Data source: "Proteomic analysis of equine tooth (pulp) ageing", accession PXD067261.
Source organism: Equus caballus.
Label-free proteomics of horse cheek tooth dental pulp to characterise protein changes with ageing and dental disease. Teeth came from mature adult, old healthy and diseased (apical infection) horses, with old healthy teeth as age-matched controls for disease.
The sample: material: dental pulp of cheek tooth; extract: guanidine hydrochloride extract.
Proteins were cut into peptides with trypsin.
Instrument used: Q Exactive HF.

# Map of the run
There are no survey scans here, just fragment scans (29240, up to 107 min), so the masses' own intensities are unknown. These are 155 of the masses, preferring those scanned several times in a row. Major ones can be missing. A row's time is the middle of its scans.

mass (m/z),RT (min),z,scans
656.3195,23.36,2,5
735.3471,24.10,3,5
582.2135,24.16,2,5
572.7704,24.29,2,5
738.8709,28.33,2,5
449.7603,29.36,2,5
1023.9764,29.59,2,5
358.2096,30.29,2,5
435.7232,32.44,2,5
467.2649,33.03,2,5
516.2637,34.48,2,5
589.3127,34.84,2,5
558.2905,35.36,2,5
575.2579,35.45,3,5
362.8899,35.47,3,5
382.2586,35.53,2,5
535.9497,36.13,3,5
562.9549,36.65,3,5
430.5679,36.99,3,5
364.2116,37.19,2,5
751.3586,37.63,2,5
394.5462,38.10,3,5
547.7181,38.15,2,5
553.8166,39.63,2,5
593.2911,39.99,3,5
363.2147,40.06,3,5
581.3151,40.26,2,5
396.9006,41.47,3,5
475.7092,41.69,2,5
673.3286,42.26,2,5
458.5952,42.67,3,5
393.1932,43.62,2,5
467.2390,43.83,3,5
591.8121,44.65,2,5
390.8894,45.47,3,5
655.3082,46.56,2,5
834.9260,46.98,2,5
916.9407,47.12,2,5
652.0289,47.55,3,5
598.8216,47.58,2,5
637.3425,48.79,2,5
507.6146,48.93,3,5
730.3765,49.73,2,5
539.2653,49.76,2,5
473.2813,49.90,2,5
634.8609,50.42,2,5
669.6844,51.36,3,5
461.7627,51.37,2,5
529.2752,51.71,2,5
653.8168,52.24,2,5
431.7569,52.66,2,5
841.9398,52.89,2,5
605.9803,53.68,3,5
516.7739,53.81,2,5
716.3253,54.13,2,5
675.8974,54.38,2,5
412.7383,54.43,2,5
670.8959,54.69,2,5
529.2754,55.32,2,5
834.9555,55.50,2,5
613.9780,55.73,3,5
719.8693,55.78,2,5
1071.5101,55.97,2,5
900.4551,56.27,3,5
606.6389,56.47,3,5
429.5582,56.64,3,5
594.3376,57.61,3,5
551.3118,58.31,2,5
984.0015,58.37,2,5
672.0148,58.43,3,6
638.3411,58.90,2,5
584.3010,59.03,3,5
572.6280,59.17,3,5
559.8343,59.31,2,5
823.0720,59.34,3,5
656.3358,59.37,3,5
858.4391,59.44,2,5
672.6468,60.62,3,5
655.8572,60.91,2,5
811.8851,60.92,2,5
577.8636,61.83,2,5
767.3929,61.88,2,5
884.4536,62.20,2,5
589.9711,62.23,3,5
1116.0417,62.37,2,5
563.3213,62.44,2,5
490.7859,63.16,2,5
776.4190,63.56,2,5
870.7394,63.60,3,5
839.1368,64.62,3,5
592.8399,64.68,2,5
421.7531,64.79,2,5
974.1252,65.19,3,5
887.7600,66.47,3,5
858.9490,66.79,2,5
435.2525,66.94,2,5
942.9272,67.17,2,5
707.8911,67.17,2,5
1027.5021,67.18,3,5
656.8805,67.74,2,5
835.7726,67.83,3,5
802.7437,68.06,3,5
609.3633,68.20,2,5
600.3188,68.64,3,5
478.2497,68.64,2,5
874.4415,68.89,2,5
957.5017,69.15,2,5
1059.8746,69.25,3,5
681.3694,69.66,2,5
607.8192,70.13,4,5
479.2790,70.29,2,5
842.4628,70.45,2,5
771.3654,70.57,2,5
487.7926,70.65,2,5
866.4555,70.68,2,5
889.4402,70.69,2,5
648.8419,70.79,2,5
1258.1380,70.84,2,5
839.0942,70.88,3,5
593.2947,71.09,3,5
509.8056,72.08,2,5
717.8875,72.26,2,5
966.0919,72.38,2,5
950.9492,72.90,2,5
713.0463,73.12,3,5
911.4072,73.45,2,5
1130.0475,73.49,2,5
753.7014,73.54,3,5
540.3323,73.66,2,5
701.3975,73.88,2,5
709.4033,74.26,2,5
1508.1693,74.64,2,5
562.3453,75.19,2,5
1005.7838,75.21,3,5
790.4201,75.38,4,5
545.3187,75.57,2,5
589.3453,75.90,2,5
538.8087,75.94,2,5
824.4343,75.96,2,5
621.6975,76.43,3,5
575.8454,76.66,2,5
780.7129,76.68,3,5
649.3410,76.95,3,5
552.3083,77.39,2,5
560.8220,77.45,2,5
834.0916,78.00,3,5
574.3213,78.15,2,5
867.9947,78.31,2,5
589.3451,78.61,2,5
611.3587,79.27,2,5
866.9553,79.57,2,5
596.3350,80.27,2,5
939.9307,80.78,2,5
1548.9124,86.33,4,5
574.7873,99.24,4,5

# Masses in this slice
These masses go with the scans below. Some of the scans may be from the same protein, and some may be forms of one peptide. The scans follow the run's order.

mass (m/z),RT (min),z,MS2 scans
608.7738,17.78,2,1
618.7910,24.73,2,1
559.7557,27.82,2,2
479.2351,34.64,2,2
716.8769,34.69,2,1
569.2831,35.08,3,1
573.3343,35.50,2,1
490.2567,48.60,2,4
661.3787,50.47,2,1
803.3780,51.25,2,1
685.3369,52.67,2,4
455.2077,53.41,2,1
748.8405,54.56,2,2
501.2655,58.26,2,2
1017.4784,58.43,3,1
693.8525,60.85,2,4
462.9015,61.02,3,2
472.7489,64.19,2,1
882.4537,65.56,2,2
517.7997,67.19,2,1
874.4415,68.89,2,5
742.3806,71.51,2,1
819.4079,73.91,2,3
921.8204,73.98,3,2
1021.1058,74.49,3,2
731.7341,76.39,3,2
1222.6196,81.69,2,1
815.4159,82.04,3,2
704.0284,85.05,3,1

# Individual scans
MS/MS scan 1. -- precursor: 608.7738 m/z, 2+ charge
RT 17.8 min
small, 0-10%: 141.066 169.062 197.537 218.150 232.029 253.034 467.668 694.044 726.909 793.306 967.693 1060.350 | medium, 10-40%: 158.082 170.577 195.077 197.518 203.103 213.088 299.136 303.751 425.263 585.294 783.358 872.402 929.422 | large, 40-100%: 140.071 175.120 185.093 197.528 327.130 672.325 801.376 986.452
Peak annotations: {"175.120": "y1+", "425.263": "y3+", "585.294": "y4+", "672.325": "y5+", "801.376": "y6+", "872.402": "y7+", "929.422": "y8+", "986.452": "y9+", "783.358": "y6-H2O+", "213.088": "b2-H2O+", "327.130": "b4-H2O+", "203.103": "a2+"}
Candidate: ETGGAESC[+57.0215]HIR, probability 99%
From: Pentraxin-related protein PTX3 (PTX3, A0A9L0S9C2)

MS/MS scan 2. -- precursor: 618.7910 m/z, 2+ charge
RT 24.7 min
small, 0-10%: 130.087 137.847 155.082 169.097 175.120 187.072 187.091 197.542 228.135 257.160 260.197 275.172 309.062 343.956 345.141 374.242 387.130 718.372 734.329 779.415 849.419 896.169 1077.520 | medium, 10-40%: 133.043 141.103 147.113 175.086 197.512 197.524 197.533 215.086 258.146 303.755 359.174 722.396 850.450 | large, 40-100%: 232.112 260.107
Peak annotations: {"147.113": "y1+", "275.172": "y2+", "374.242": "y3+", "718.372": "y6+", "849.419": "y7+", "260.107": "b2+", "130.087": "y1-NH3+", "257.160": "y2-H2O+", "258.146": "y2-NH3+", "133.043": "a1+", "232.112": "a2+", "228.135": "internal-VQ", "345.141": "internal-TQD", "359.174": "internal-VQM"}
Candidate: C[+57.0215]VQMTQDVQK, probability 99%
From: ATP-dependent 6-phosphofructokinase (PFKP, A0A3Q2H4G7)

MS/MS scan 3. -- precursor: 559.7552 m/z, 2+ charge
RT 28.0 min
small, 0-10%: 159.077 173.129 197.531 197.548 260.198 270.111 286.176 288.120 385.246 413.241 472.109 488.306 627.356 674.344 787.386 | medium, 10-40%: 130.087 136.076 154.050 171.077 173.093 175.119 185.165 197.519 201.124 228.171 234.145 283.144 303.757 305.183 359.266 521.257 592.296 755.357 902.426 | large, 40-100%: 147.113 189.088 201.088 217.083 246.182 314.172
Peak annotations: {"147.113": "y1+", "234.145": "y2+", "305.183": "y3+", "521.257": "y5+", "592.296": "y6+", "755.357": "y7+", "902.426": "y8+", "217.083": "b2+", "130.087": "y1-NH3+", "189.088": "a2+", "270.111": "internal-ASE-H2O", "288.120": "internal-ASE", "136.076": "Imm-Y"}
Candidate: SEFYASEASK, probability 99%
From: BAAT/Acyl-CoA thioester hydrolase C-terminal domain-containing protein (A0A3Q2HLK6)

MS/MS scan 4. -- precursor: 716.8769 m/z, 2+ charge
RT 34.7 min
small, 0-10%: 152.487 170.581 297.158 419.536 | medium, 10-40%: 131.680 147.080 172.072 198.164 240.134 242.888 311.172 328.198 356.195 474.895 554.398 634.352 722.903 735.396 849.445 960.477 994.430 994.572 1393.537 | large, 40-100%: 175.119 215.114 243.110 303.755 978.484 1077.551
Peak annotations: {"175.119": "y1+", "634.352": "y6+", "735.396": "y7+", "849.445": "y8+", "978.484": "y9+", "1077.551": "y10+", "172.072": "b3+", "243.110": "b4+", "356.195": "b5+", "960.477": "y9-H2O+", "215.114": "a4+", "328.198": "a5+"}
Candidate: GGGALVENTTTGISR, probability 99%
From: N-acetyltaurine hydrolase (PTER, A0A3Q2GT70)

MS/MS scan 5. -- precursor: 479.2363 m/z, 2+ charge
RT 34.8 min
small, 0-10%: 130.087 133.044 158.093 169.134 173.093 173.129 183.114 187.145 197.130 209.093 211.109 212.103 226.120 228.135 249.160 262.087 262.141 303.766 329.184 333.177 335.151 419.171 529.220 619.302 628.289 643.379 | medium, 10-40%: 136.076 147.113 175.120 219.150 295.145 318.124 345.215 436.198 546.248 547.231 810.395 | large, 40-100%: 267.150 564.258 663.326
Peak annotations: {"175.120": "y1+", "335.151": "y2+", "436.198": "y3+", "564.258": "y4+", "663.326": "y5+", "810.395": "y6+", "295.145": "b2+", "158.093": "y1-NH3+", "318.124": "y2-NH3+", "419.171": "y3-NH3+", "546.248": "y4-H2O+", "547.231": "y4-NH3+", "267.150": "a2+", "228.135": "internal-VQ", "262.087": "internal-TC[+57.0215]", "329.184": "internal-VQT", "133.044": "Imm-C(cam)"}
Candidate: FFVQTC[+57.0215]R, probability 99%
From: High mobility group protein B1 (HMGB1, Q08IE6)

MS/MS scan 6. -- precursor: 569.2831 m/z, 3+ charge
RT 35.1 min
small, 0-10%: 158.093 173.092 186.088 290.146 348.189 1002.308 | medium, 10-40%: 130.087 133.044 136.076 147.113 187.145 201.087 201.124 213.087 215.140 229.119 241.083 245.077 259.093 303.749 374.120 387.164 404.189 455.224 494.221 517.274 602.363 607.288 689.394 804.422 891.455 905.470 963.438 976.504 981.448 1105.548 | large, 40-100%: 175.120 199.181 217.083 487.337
Peak annotations: {"147.113": "y1+", "487.337": "y4+", "602.363": "y5+", "689.394": "y6+", "804.422": "y7+", "905.470": "y8+", "976.504": "y9+", "1105.548": "y10+", "130.087": "y1-NH3+", "201.124": "y2-NH3+", "199.181": "a2+", "374.120": "internal-DEE"}
Candidate: LLDEEEATDSDLRAK selected as M+1, probability 99%
From: Programmed cell death 6-interacting protein (PDCD6IP, A0A3Q2HWB5)

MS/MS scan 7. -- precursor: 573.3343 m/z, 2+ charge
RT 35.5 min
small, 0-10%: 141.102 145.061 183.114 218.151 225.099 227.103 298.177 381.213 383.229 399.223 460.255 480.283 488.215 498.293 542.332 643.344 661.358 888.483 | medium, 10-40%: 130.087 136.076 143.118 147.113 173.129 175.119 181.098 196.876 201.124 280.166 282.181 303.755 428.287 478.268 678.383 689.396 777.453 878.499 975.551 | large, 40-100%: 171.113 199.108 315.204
Peak annotations: {"147.113": "y1+", "218.151": "y2+", "315.204": "y3+", "478.268": "y4+", "678.383": "y6+", "777.453": "y7+", "878.499": "y8+", "975.551": "y9+", "171.113": "b2+", "130.087": "y1-NH3+", "201.124": "y2-NH3+", "298.177": "y3-NH3+", "460.255": "y4-H2O+", "661.358": "y6-NH3+", "143.118": "a2+", "181.098": "internal-PT-H2O", "199.108": "internal-PT", "399.223": "internal-PTVT", "498.293": "internal-PTVTV", "136.076": "Imm-Y"}
Candidate: VAPTVTVYPAK, probability 99%
From: MHC class II antigen (Eqca-DRB2, K9MC52)

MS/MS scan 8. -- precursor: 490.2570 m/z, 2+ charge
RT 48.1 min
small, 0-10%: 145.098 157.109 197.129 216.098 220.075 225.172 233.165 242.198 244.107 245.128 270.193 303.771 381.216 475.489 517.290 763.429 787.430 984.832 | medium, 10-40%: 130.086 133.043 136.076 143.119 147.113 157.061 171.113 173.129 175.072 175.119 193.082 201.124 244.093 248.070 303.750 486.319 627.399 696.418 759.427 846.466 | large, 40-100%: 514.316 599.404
Peak annotations: {"193.082": "y2+", "270.193": "b2+", "514.316": "b4+", "627.399": "b5+", "787.430": "b6+", "175.072": "y2-H2O+", "242.198": "a2+", "486.319": "a4+", "599.404": "a5+", "133.043": "Imm-C(cam)"}
Candidate: RLPFIC[+57.0215]SS, probability 98%
From: C-type lectin domain-containing protein (LOC100066745, A0A3Q2LJ72)

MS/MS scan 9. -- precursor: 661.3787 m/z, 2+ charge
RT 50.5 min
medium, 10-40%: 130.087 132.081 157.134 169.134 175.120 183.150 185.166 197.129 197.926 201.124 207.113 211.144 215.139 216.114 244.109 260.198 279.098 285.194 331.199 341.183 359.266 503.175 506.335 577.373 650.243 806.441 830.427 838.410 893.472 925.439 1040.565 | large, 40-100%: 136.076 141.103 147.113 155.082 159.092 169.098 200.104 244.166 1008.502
Peak annotations: {"147.113": "y1+", "244.166": "y2+", "331.199": "y3+", "830.427": "y8+", "1040.565": "y10+", "169.098": "b2+", "130.087": "y1-NH3+", "141.103": "a2+"}
Candidate: APLPLEGVDVSPK, probability 90%
From: peptidylprolyl isomerase (FKBP4, A0A3Q2HX27)

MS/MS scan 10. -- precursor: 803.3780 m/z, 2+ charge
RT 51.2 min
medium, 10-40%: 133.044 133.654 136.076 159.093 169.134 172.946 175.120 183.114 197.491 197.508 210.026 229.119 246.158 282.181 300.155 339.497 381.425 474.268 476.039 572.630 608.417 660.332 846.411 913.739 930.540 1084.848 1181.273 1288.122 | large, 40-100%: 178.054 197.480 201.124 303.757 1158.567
Peak annotations: {"175.120": "y1+", "246.158": "y2+", "474.268": "y4+", "660.332": "y6+", "846.411": "y7+", "229.119": "b2+", "300.155": "b3+", "201.124": "a2+", "159.093": "Imm-W"}
Candidate: DLANGSTTWADVEAR, probability 99%
From: Glycine--tRNA ligase (GARS1, F7CMB4)

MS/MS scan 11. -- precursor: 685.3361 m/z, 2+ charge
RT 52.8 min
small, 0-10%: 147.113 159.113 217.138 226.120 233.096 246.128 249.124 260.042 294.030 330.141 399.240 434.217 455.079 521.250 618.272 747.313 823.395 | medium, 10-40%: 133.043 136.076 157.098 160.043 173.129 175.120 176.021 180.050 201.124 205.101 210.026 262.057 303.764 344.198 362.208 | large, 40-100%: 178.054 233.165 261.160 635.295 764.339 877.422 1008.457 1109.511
Peak annotations: {"175.120": "y1+", "434.217": "y3+", "521.250": "y4+", "635.295": "y5+", "764.339": "y6+", "877.422": "y7+", "1008.457": "y8+", "1109.511": "y9+", "261.160": "b2+", "362.208": "b3+", "618.272": "y5-NH3+", "747.313": "y6-NH3+", "344.198": "b3-H2O+", "233.165": "a2+", "205.101": "internal-TM-CO", "233.096": "internal-TM", "249.124": "internal-FT", "330.141": "internal-NSQ"}
Candidate: LFTMLENSQMR, probability 99%
From: Pentraxin-related protein PTX3 (PTX3, A0A9L0S9C2)

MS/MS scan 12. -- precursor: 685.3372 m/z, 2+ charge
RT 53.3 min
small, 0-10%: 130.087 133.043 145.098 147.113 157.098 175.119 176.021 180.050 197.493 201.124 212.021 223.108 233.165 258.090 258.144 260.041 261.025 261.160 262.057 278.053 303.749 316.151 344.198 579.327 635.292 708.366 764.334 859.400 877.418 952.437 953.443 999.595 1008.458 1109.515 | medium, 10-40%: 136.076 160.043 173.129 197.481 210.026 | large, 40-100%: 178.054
Same precursor as scan 11 and at about the same time. The peaks in common include that scan's b2+, y1+, y5+, y6+, y7+, y8+ and y9+.
Peak annotations: {"175.119": "y1+", "635.292": "y5+", "764.334": "y6+", "877.418": "y7+", "1008.458": "y8+", "1109.515": "y9+", "261.160": "b2+", "859.400": "y7-H2O+", "344.198": "b3-H2O+", "233.165": "a2+"}
Candidate: LFTMLENSQMR, probability 99%
From: Pentraxin-related protein PTX3 (PTX3, A0A9L0S9C2)

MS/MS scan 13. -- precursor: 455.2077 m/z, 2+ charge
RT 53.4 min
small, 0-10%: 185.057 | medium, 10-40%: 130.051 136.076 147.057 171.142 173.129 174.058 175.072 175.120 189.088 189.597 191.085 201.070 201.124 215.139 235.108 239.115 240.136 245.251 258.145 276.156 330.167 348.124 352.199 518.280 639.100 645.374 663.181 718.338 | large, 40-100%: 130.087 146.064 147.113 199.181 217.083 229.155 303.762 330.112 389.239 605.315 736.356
Peak annotations: {"147.113": "y1+", "276.156": "y2+", "389.239": "y3+", "518.280": "y4+", "605.315": "y5+", "736.356": "y6+", "174.058": "b1+", "130.087": "y1-NH3+", "258.145": "y2-H2O+", "146.064": "a1+", "330.112": "internal-MSE-H2O", "330.167": "internal-SEL", "348.124": "internal-MSE"}
Candidate: [+42.0106]-MMSELEK, probability 99%
From: Protein S100 (S100B, F6RF49)

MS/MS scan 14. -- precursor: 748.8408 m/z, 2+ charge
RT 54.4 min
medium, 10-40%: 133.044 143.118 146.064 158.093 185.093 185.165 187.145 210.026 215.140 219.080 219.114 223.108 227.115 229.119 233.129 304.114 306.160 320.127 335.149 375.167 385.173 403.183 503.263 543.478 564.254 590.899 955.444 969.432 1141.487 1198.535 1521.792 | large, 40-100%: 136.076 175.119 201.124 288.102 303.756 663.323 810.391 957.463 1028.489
Compared with scan 5, the neutral mass is about 539.21 Da heavier. Shared peaks include scan 5's y1+, y2+, y4+, y5+ and y6+.
Peak annotations: {"175.119": "y1+", "335.149": "y2+", "564.254": "y4+", "663.323": "y5+", "810.391": "y6+", "957.463": "y7+", "1028.489": "y8+", "219.080": "b2+", "158.093": "y1-NH3+", "288.102": "b3-H2O+", "219.114": "internal-AF", "133.044": "Imm-C(cam)", "136.076": "Imm-Y"}
Candidate: MSSYAFFVQTC[+57.0215]R, probability 99%
From: High mobility group protein B1 (HMGB1, Q08IE6)

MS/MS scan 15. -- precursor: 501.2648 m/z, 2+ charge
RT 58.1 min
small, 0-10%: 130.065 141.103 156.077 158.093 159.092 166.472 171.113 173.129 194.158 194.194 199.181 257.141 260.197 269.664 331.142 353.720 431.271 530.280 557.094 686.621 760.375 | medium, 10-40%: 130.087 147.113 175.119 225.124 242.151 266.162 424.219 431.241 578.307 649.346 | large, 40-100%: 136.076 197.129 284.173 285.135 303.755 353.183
Peak annotations: {"147.113": "y1+", "284.173": "y2+", "431.241": "y3+", "578.307": "y4+", "649.346": "y5+", "225.124": "b2+", "353.183": "b3+", "424.219": "b4+", "130.087": "y1-NH3+", "266.162": "y2-H2O+", "760.375": "y6-NH3+", "197.129": "a2+", "242.151": "internal-LQ", "257.141": "internal-FH-CO", "285.135": "internal-FH"}
Candidate: [-17.0265]-QLQAFFHK, probability 99%
From: BAAT/Acyl-CoA thioester hydrolase C-terminal domain-containing protein (A0A3Q2HLK6)

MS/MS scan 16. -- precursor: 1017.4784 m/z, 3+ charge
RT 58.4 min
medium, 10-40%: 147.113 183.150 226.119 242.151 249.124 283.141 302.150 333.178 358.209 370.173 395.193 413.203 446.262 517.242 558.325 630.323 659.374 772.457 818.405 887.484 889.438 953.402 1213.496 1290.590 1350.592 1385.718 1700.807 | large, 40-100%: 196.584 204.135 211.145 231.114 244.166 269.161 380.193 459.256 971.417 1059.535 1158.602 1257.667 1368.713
Peak annotations: {"147.113": "y1+", "204.135": "y2+", "333.178": "y3+", "446.262": "y4+", "818.405": "y7+", "889.438": "y8+", "1290.590": "y12+", "1700.807": "y16+", "971.417": "b9+", "1350.592": "b13+", "953.402": "b9-H2O+", "226.119": "internal-APG", "283.141": "internal-GPQ", "380.193": "internal-PGPQ"}
Candidate: SPTPIC[+57.0215]EDAPGPQPLAEGSQEAGWELEGK, probability 90%
From: Nestin (NES, F6YXF3)

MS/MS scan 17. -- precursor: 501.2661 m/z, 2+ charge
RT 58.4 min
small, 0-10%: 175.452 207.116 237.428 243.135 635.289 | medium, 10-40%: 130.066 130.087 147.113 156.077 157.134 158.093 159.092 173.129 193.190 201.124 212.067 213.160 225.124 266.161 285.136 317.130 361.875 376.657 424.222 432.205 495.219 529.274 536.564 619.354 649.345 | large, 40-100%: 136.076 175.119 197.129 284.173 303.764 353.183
The same precursor as scan 15 and at about the same time. The peaks in common include that scan's b2+, b3+, b4+, y1+, y2+ and y5+.
Peak annotations: {"147.113": "y1+", "284.173": "y2+", "649.345": "y5+", "225.124": "b2+", "353.183": "b3+", "424.222": "b4+", "130.087": "y1-NH3+", "266.161": "y2-H2O+", "207.116": "b2-H2O+", "197.129": "a2+", "432.205": "internal-FFH"}
Candidate: [-17.0265]-QLQAFFHK, probability 99%
From: BAAT/Acyl-CoA thioester hydrolase C-terminal domain-containing protein (A0A3Q2HLK6)

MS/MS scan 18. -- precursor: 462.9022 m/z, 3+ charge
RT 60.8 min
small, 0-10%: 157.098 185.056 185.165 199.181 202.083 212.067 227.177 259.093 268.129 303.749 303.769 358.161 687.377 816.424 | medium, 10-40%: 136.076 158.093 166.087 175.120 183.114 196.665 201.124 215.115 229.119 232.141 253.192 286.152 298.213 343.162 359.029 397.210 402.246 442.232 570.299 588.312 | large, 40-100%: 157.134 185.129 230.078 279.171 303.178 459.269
Peak annotations: {"175.120": "y1+", "232.141": "y2+", "303.178": "y3+", "402.246": "y4+", "459.269": "y5+", "588.312": "y6+", "687.377": "y7+", "816.424": "y8+", "230.078": "b2+", "343.162": "b3+", "442.232": "b4+", "158.093": "y1-NH3+", "215.115": "y2-NH3+", "286.152": "y3-NH3+", "570.299": "y6-H2O+", "212.067": "b2-H2O+", "202.083": "a2+", "157.098": "internal-GV", "201.124": "internal-VE-CO", "229.119": "internal-VE", "259.093": "internal-EE", "358.161": "internal-VEE"}
Candidate: DNLVEEVEGVAGR, probability 99%
From: Nestin (NES, F6YXF3)

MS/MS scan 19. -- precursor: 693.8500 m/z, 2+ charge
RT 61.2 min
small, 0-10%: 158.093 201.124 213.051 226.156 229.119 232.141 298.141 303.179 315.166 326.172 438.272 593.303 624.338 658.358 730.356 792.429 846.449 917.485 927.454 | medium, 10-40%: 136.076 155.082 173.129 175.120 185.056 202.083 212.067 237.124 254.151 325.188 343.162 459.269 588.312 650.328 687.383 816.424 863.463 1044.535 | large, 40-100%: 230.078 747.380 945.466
The same neutral mass as scan 18, in a different charge state and at about the same time. The peaks in common include scan 18's b3+, y1+, y2+, y3+, y5+, y6+, y7+ and y8+.
Peak annotations: {"175.120": "y1+", "232.141": "y2+", "303.179": "y3+", "459.269": "y5+", "588.312": "y6+", "687.383": "y7+", "816.424": "y8+", "945.466": "y9+", "1044.535": "y10+", "230.078": "b2+", "343.162": "b3+", "158.093": "y1-NH3+", "927.454": "y9-H2O+", "212.067": "b2-H2O+", "213.051": "b2-NH3+", "202.083": "a2+", "315.166": "a3+", "229.119": "internal-VE"}
Candidate: DNLVEEVEGVAGR, probability 99%
From: Nestin (NES, F6YXF3)
Further peaks fit a co-eluting peptide: SLPGVAIEGPAAVAVPGPAYSR, charge 3, m/z 693.72; its peaks: b2+ 201.124, y5+ 593.303, y6+ 650.328, y7+ 747.380, y8+ 846.449, y9+ 917.485

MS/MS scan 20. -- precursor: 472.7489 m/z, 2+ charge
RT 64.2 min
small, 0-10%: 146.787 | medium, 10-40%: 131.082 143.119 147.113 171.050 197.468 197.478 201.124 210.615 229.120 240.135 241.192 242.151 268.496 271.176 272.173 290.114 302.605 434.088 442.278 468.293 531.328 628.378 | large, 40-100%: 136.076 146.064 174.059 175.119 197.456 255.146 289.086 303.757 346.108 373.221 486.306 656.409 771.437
Peak annotations: {"175.119": "y1+", "272.173": "y2+", "373.221": "y3+", "486.306": "y4+", "656.409": "y6+", "771.437": "y7+", "174.059": "b1+", "289.086": "b2+", "346.108": "b3+", "255.146": "y2-NH3+", "468.293": "y4-H2O+", "146.064": "a1+"}
Candidate: [+42.0106]-MDGLLTPR, probability 99%
From: Queuosine 5'-phosphate N-glycosylase/hydrolase (QNG1, F6QKJ2)

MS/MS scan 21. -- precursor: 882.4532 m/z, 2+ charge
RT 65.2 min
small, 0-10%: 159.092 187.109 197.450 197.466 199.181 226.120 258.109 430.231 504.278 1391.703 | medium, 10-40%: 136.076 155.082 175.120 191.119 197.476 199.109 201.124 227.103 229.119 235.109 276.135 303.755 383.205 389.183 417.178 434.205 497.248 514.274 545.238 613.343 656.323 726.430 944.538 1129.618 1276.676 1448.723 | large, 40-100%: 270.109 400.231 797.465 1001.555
Peak annotations: {"175.120": "y1+", "400.231": "y3+", "514.274": "y4+", "613.343": "y5+", "726.430": "y6+", "797.465": "y7+", "944.538": "y8+", "1001.555": "y9+", "1129.618": "y10+", "1276.676": "y11+", "1391.703": "y12+", "1448.723": "y13+", "383.205": "y3-NH3+", "497.248": "y4-NH3+", "191.119": "a2+", "155.082": "internal-PG", "226.120": "internal-PQ", "270.109": "internal-PGD", "276.135": "internal-FQ", "417.178": "internal-PGDF", "545.238": "internal-PGDFQ"}
Candidate: FAPGDFQGFALVNPQR, probability 99%
From: Basement membrane-specific heparan sulfate proteoglycan core protein (HSPG2, F7DMY7)

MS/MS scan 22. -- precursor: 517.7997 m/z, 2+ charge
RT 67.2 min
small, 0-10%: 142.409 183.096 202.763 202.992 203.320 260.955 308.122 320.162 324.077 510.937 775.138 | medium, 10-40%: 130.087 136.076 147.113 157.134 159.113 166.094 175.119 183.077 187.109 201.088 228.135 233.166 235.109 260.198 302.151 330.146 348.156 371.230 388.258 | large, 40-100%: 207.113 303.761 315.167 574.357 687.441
Peak annotations: {"147.113": "y1+", "260.198": "y2+", "388.258": "y3+", "574.357": "y5+", "687.441": "y6+", "201.088": "b2+", "348.156": "b3+", "130.087": "y1-NH3+", "371.230": "y3-NH3+", "183.077": "b2-H2O+", "330.146": "b3-H2O+", "320.162": "a3+", "315.167": "internal-SVQ"}
Candidate: [+42.0106]-ASFISVQLK, probability 99%
From: Programmed cell death 6-interacting protein (PDCD6IP, A0A3Q2HWB5)

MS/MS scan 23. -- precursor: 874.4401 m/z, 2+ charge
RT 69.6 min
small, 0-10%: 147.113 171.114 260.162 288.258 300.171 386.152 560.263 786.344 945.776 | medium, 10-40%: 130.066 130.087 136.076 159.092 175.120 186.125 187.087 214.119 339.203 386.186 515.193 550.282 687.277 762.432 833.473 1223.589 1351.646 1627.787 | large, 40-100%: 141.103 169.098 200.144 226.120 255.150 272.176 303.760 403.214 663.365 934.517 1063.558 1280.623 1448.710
Peak annotations: {"175.120": "y1+", "403.214": "y3+", "550.282": "y4+", "663.365": "y5+", "762.432": "y6+", "833.473": "y7+", "934.517": "y8+", "1063.558": "y9+", "1223.589": "y10+", "1280.623": "y11+", "1351.646": "y12+", "1448.710": "y13+", "300.171": "b2+", "386.186": "y3-NH3+", "272.176": "a2+", "141.103": "internal-PA-CO", "169.098": "internal-PA", "171.114": "internal-AV", "226.120": "internal-PAG", "339.203": "internal-LPAG", "386.152": "internal-PAGC[+57.0215]", "515.193": "internal-PAGC[+57.0215]E", "159.092": "Imm-W"}
Candidate: WLPAGC[+57.0215]ETAVLFPMR, probability 99%
From: Pentraxin-related protein PTX3 (PTX3, A0A9L0S9C2)

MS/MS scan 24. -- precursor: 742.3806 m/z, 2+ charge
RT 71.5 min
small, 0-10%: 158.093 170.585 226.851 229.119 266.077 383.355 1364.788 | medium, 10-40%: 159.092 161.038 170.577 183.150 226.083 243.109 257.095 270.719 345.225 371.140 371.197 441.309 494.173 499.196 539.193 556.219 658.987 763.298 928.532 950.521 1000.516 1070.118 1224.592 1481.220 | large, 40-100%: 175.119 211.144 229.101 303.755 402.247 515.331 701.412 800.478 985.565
Peak annotations: {"175.119": "y1+", "345.225": "y3+", "402.247": "y4+", "515.331": "y5+", "701.412": "y6+", "800.478": "y7+", "928.532": "y8+", "985.565": "y9+", "257.095": "b2+", "371.140": "b3+", "499.196": "b4+", "556.219": "b5+", "158.093": "y1-NH3+", "539.193": "b5-NH3+", "229.101": "a2+", "243.109": "internal-NQ", "159.092": "Imm-W"}
Candidate: C[+39.9949]INQGQVWIGGIR, probability 75%
From: C-type lectin domain-containing protein (LOC100066745, A0A3Q2LJ72), if the peptide is right

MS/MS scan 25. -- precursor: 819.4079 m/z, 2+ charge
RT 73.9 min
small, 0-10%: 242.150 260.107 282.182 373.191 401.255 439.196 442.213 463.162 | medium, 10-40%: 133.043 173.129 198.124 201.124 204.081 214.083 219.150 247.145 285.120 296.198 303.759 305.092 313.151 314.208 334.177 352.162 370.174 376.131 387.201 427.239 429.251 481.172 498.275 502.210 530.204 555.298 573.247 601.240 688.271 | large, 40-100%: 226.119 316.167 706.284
Peak annotations: {"481.172": "y5+", "706.284": "y7+", "247.145": "b2+", "334.177": "b3+", "376.131": "y4-H2O+", "463.162": "y5-H2O+", "688.271": "y7-H2O+", "316.167": "b3-H2O+", "429.251": "b4-H2O+", "219.150": "a2+", "242.150": "internal-AGI", "260.107": "internal-MAG", "296.198": "internal-SIL-H2O", "305.092": "internal-SGC[+57.0215]", "313.151": "internal-PQS", "314.208": "internal-SIL", "370.174": "internal-PQSG", "373.191": "internal-LMAG", "530.204": "internal-PQSGC[+57.0215]", "601.240": "internal-PQSGC[+57.0215]A", "133.043": "Imm-C(cam)"}
Candidate: FVSILMAGIPQSGC[+57.0215]AS, probability 90%
From: Purine nucleoside phosphorylase (LOC100072592, F7AZD1)

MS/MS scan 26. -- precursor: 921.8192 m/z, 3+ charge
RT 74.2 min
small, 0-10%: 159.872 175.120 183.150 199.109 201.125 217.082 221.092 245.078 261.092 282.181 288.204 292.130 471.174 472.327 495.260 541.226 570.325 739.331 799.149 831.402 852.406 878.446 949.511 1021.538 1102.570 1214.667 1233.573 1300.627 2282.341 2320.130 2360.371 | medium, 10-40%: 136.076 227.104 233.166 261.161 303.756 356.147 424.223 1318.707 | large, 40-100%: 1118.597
Peak annotations: {"175.120": "y1+", "288.204": "y2+", "472.327": "y4+", "1021.538": "y9+", "1118.597": "y10+", "1318.707": "y12+", "261.161": "b2+", "424.223": "b3+", "495.260": "b4+", "878.446": "b9+", "1233.573": "b12+", "1214.667": "y11-NH3+", "233.166": "a2+", "199.109": "internal-PT", "201.125": "internal-SL", "227.104": "internal-PE", "356.147": "internal-PEE", "136.076": "Imm-Y"}
Candidate: LFYAPTAGGPEELVSLPGNTNYAILR, probability 90%
From: Collagen alpha-1(XII) chain (COL12A1, A0A3Q2HPX3)

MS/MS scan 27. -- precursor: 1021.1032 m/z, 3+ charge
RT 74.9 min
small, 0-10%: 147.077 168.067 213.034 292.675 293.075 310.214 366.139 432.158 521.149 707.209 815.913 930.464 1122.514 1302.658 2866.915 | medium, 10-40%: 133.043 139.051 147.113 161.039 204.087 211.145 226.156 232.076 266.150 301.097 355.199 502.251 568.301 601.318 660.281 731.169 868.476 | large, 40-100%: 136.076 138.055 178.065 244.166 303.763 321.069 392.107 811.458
Peak annotations: no assignments
Candidate: unknown

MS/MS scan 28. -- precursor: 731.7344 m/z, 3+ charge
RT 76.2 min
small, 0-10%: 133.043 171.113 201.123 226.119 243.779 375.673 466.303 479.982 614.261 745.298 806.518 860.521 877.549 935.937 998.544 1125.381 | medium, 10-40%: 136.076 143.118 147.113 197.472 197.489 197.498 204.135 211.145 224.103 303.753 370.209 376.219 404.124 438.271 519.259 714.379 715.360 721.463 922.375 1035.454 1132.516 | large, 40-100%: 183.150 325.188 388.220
Peak annotations: {"147.113": "y1+", "204.135": "y2+", "388.220": "y4+", "519.259": "y5+", "922.375": "y8+", "1035.454": "y9+", "1132.516": "y10+", "171.113": "b2+", "721.463": "b7+", "877.549": "b9+", "370.209": "y4-H2O+", "860.521": "b9-NH3+", "143.118": "a2+", "325.188": "internal-PIN", "404.124": "internal-C[+57.0215]EN", "438.271": "internal-LPIN", "614.261": "internal-PLC[+57.0215]EN", "745.298": "internal-PLC[+57.0215]ENM", "133.043": "Imm-C(cam)"}
Candidate: LGLPINIVGLAPLC[+57.0215]ENMPSGK, probability 99%
From: Cytosol aminopeptidase (LAP3, A0A3Q2HRL1)

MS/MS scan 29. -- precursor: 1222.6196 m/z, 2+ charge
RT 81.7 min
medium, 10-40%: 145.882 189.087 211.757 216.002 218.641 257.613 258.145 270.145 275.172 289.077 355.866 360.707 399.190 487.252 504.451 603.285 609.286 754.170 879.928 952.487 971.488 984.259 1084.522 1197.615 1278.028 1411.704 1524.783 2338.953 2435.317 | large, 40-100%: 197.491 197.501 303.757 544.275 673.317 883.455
Peak annotations: {"275.172": "y2+", "487.252": "y4+", "544.275": "y5+", "673.317": "y6+", "883.455": "y8+", "1084.522": "y10+", "1197.615": "y11+", "1411.704": "y13+", "1524.783": "y14+", "258.145": "y2-NH3+", "270.145": "b3-H2O+", "399.190": "b4-H2O+", "603.285": "b6-H2O+", "189.087": "internal-TS", "609.286": "internal-PLEGPD"}
Candidate: VTSEGFADILDVLNSPLEGPDQK, probability 90%
From: BAAT/Acyl-CoA thioester hydrolase C-terminal domain-containing protein (A0A3Q2HLK6)

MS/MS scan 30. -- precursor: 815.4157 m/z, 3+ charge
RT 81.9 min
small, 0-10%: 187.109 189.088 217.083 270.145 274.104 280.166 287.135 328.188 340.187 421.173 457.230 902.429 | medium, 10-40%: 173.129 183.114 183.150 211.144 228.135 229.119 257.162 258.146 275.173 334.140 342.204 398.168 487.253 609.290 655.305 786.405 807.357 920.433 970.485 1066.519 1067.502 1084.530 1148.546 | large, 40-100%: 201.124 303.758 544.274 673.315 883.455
Same neutral mass as scan 29, in a different charge state and at about the same time. Recurring here: that scan's y2+, y4+, y5+, y6+, y8+ and y10+.
Peak annotations: {"275.173": "y2+", "487.253": "y4+", "544.274": "y5+", "673.315": "y6+", "786.405": "y7+", "883.455": "y8+", "970.485": "y9+", "1084.530": "y10+", "201.124": "b2+", "807.357": "b8+", "920.433": "b9+", "1148.546": "b11+", "257.162": "y2-H2O+", "258.146": "y2-NH3+", "655.305": "y6-H2O+", "1066.519": "y10-H2O+", "1067.502": "y10-NH3+", "183.114": "b2-H2O+", "270.145": "b3-H2O+", "902.429": "b9-H2O+", "173.129": "a2+", "183.150": "internal-PL-CO", "189.088": "internal-TS", "211.144": "internal-PL", "217.083": "internal-SE", "228.135": "internal-LN", "229.119": "internal-DI", "274.104": "internal-SEG", "328.188": "internal-LDV", "334.140": "internal-EGF", "340.187": "internal-PLE", "342.204": "internal-DIL", "398.168": "internal-GPDQ", "421.173": "internal-SEGF", "457.230": "internal-DILD", "609.290": "internal-PLEGPD"}
Candidate: VTSEGFADILDVLNSPLEGPDQK, probability 99%
From: BAAT/Acyl-CoA thioester hydrolase C-terminal domain-containing protein (A0A3Q2HLK6)

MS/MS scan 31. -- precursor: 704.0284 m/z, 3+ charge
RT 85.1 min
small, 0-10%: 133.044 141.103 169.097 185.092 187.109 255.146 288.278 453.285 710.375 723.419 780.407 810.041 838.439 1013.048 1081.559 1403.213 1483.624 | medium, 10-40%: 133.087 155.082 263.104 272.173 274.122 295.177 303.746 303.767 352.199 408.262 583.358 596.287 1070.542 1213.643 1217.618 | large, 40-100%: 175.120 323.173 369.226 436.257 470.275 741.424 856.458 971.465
Peak annotations: {"175.120": "y1+", "272.173": "y2+", "369.226": "y3+", "470.275": "y4+", "583.358": "y5+", "741.424": "y7+", "856.458": "y8+", "1070.542": "y10+", "1217.618": "y11+", "185.092": "b2+", "255.146": "y2-NH3+", "352.199": "y3-NH3+", "723.419": "y7-H2O+", "838.439": "y8-H2O+", "141.103": "internal-AP-CO", "155.082": "internal-PG", "169.097": "internal-AP", "263.104": "internal-FD", "274.122": "internal-LC[+57.0215]", "323.173": "internal-APGP", "436.257": "internal-PGPAL", "596.287": "internal-PGPALC[+57.0215]", "133.044": "Imm-C(cam)"}
Candidate: [+42.0106]-AAPGPALC[+57.0215]LFDVDGTLTPPR, probability 99%
From: Phosphomannomutase (PMM2, A0A9L0S2J6)

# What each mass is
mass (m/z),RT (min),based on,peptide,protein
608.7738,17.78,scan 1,ETGGAESC[+57.0215]HIR,PTX3
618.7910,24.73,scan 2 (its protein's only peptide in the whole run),C[+57.0215]VQMTQDVQK,PFKP (rests on one peptide)
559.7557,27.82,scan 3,SEFYASEASK,BAAT/Acyl-CoA thioester hydrolase C-terminal domain-containing protein (A0A3Q2HLK6)
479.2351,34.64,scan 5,FFVQTC[+57.0215]R,HMGB1
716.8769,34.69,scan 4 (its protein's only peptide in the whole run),GGGALVENTTTGISR,PTER (rests on one peptide)
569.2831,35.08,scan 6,LLDEEEATDSDLRAK selected as M+1,PDCD6IP
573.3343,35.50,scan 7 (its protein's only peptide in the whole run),VAPTVTVYPAK,Eqca-DRB2 (rests on one peptide)
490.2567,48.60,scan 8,RLPFIC[+57.0215]SS,C-type lectin domain-containing protein (A0A3Q2LJ72)
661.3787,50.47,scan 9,APLPLEGVDVSPK,FKBP4
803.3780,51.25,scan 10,DLANGSTTWADVEAR,GARS1
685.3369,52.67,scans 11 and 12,LFTMLENSQMR,PTX3
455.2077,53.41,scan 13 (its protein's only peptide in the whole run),[+42.0106]-MMSELEK,S100B (rests on one peptide)
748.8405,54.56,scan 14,MSSYAFFVQTC[+57.0215]R,HMGB1
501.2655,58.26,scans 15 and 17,[-17.0265]-QLQAFFHK,BAAT/Acyl-CoA thioester hydrolase C-terminal domain-containing protein (A0A3Q2HLK6)
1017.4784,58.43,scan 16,SPTPIC[+57.0215]EDAPGPQPLAEGSQEAGWELEGK,NES
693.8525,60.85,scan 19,DNLVEEVEGVAGR,NES
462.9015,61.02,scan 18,DNLVEEVEGVAGR,NES
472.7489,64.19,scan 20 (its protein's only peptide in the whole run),[+42.0106]-MDGLLTPR,QNG1 (rests on one peptide)
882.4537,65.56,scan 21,FAPGDFQGFALVNPQR,HSPG2
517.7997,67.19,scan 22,[+42.0106]-ASFISVQLK,PDCD6IP
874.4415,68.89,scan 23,WLPAGC[+57.0215]ETAVLFPMR,PTX3
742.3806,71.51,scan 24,C[+39.9949]INQGQVWIGGIR (uncertain),"C-type lectin domain-containing protein (A0A3Q2LJ72), if the peptide is right"
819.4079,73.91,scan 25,FVSILMAGIPQSGC[+57.0215]AS,Purine nucleoside phosphorylase (F7AZD1)
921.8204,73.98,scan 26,LFYAPTAGGPEELVSLPGNTNYAILR,COL12A1
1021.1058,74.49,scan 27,unknown,-
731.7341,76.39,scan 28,LGLPINIVGLAPLC[+57.0215]ENMPSGK,LAP3
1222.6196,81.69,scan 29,VTSEGFADILDVLNSPLEGPDQK,BAAT/Acyl-CoA thioester hydrolase C-terminal domain-containing protein (A0A3Q2HLK6)
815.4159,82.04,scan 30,VTSEGFADILDVLNSPLEGPDQK,BAAT/Acyl-CoA thioester hydrolase C-terminal domain-containing protein (A0A3Q2HLK6)
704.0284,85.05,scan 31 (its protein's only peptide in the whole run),[+42.0106]-AAPGPALC[+57.0215]LFDVDGTLTPPR,PMM2 (rests on one peptide)

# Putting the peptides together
- Scans 1, 11, 12 and 23: 3 peptides of Pentraxin-related protein PTX3 (PTX3, A0A9L0S9C2). These scans cover residues 59-69, 160-174 and 336-346 of its 367 residues.
- Scans 3, 15, 17, 29 and 30: 3 peptides of BAAT/Acyl-CoA thioester hydrolase C-terminal domain-containing protein (A0A3Q2HLK6). These scans cover residues 133-155, 180-189 and 250-257 of its 265 residues.
- Scans 5 and 14: 2 peptides of High mobility group protein B1 (HMGB1, Q08IE6). These scans cover residues 13-24 of its 215 residues.
- Scans 6 and 22: 2 peptides of Programmed cell death 6-interacting protein (PDCD6IP, A0A3Q2HWB5). These scans cover residues 2-10 and 457-471 of its 907 residues.
- Scans 16, 18 and 19: 2 peptides of Nestin (NES, F6YXF3). These scans cover residues 139-151 and 1393-1421 of its 1795 residues.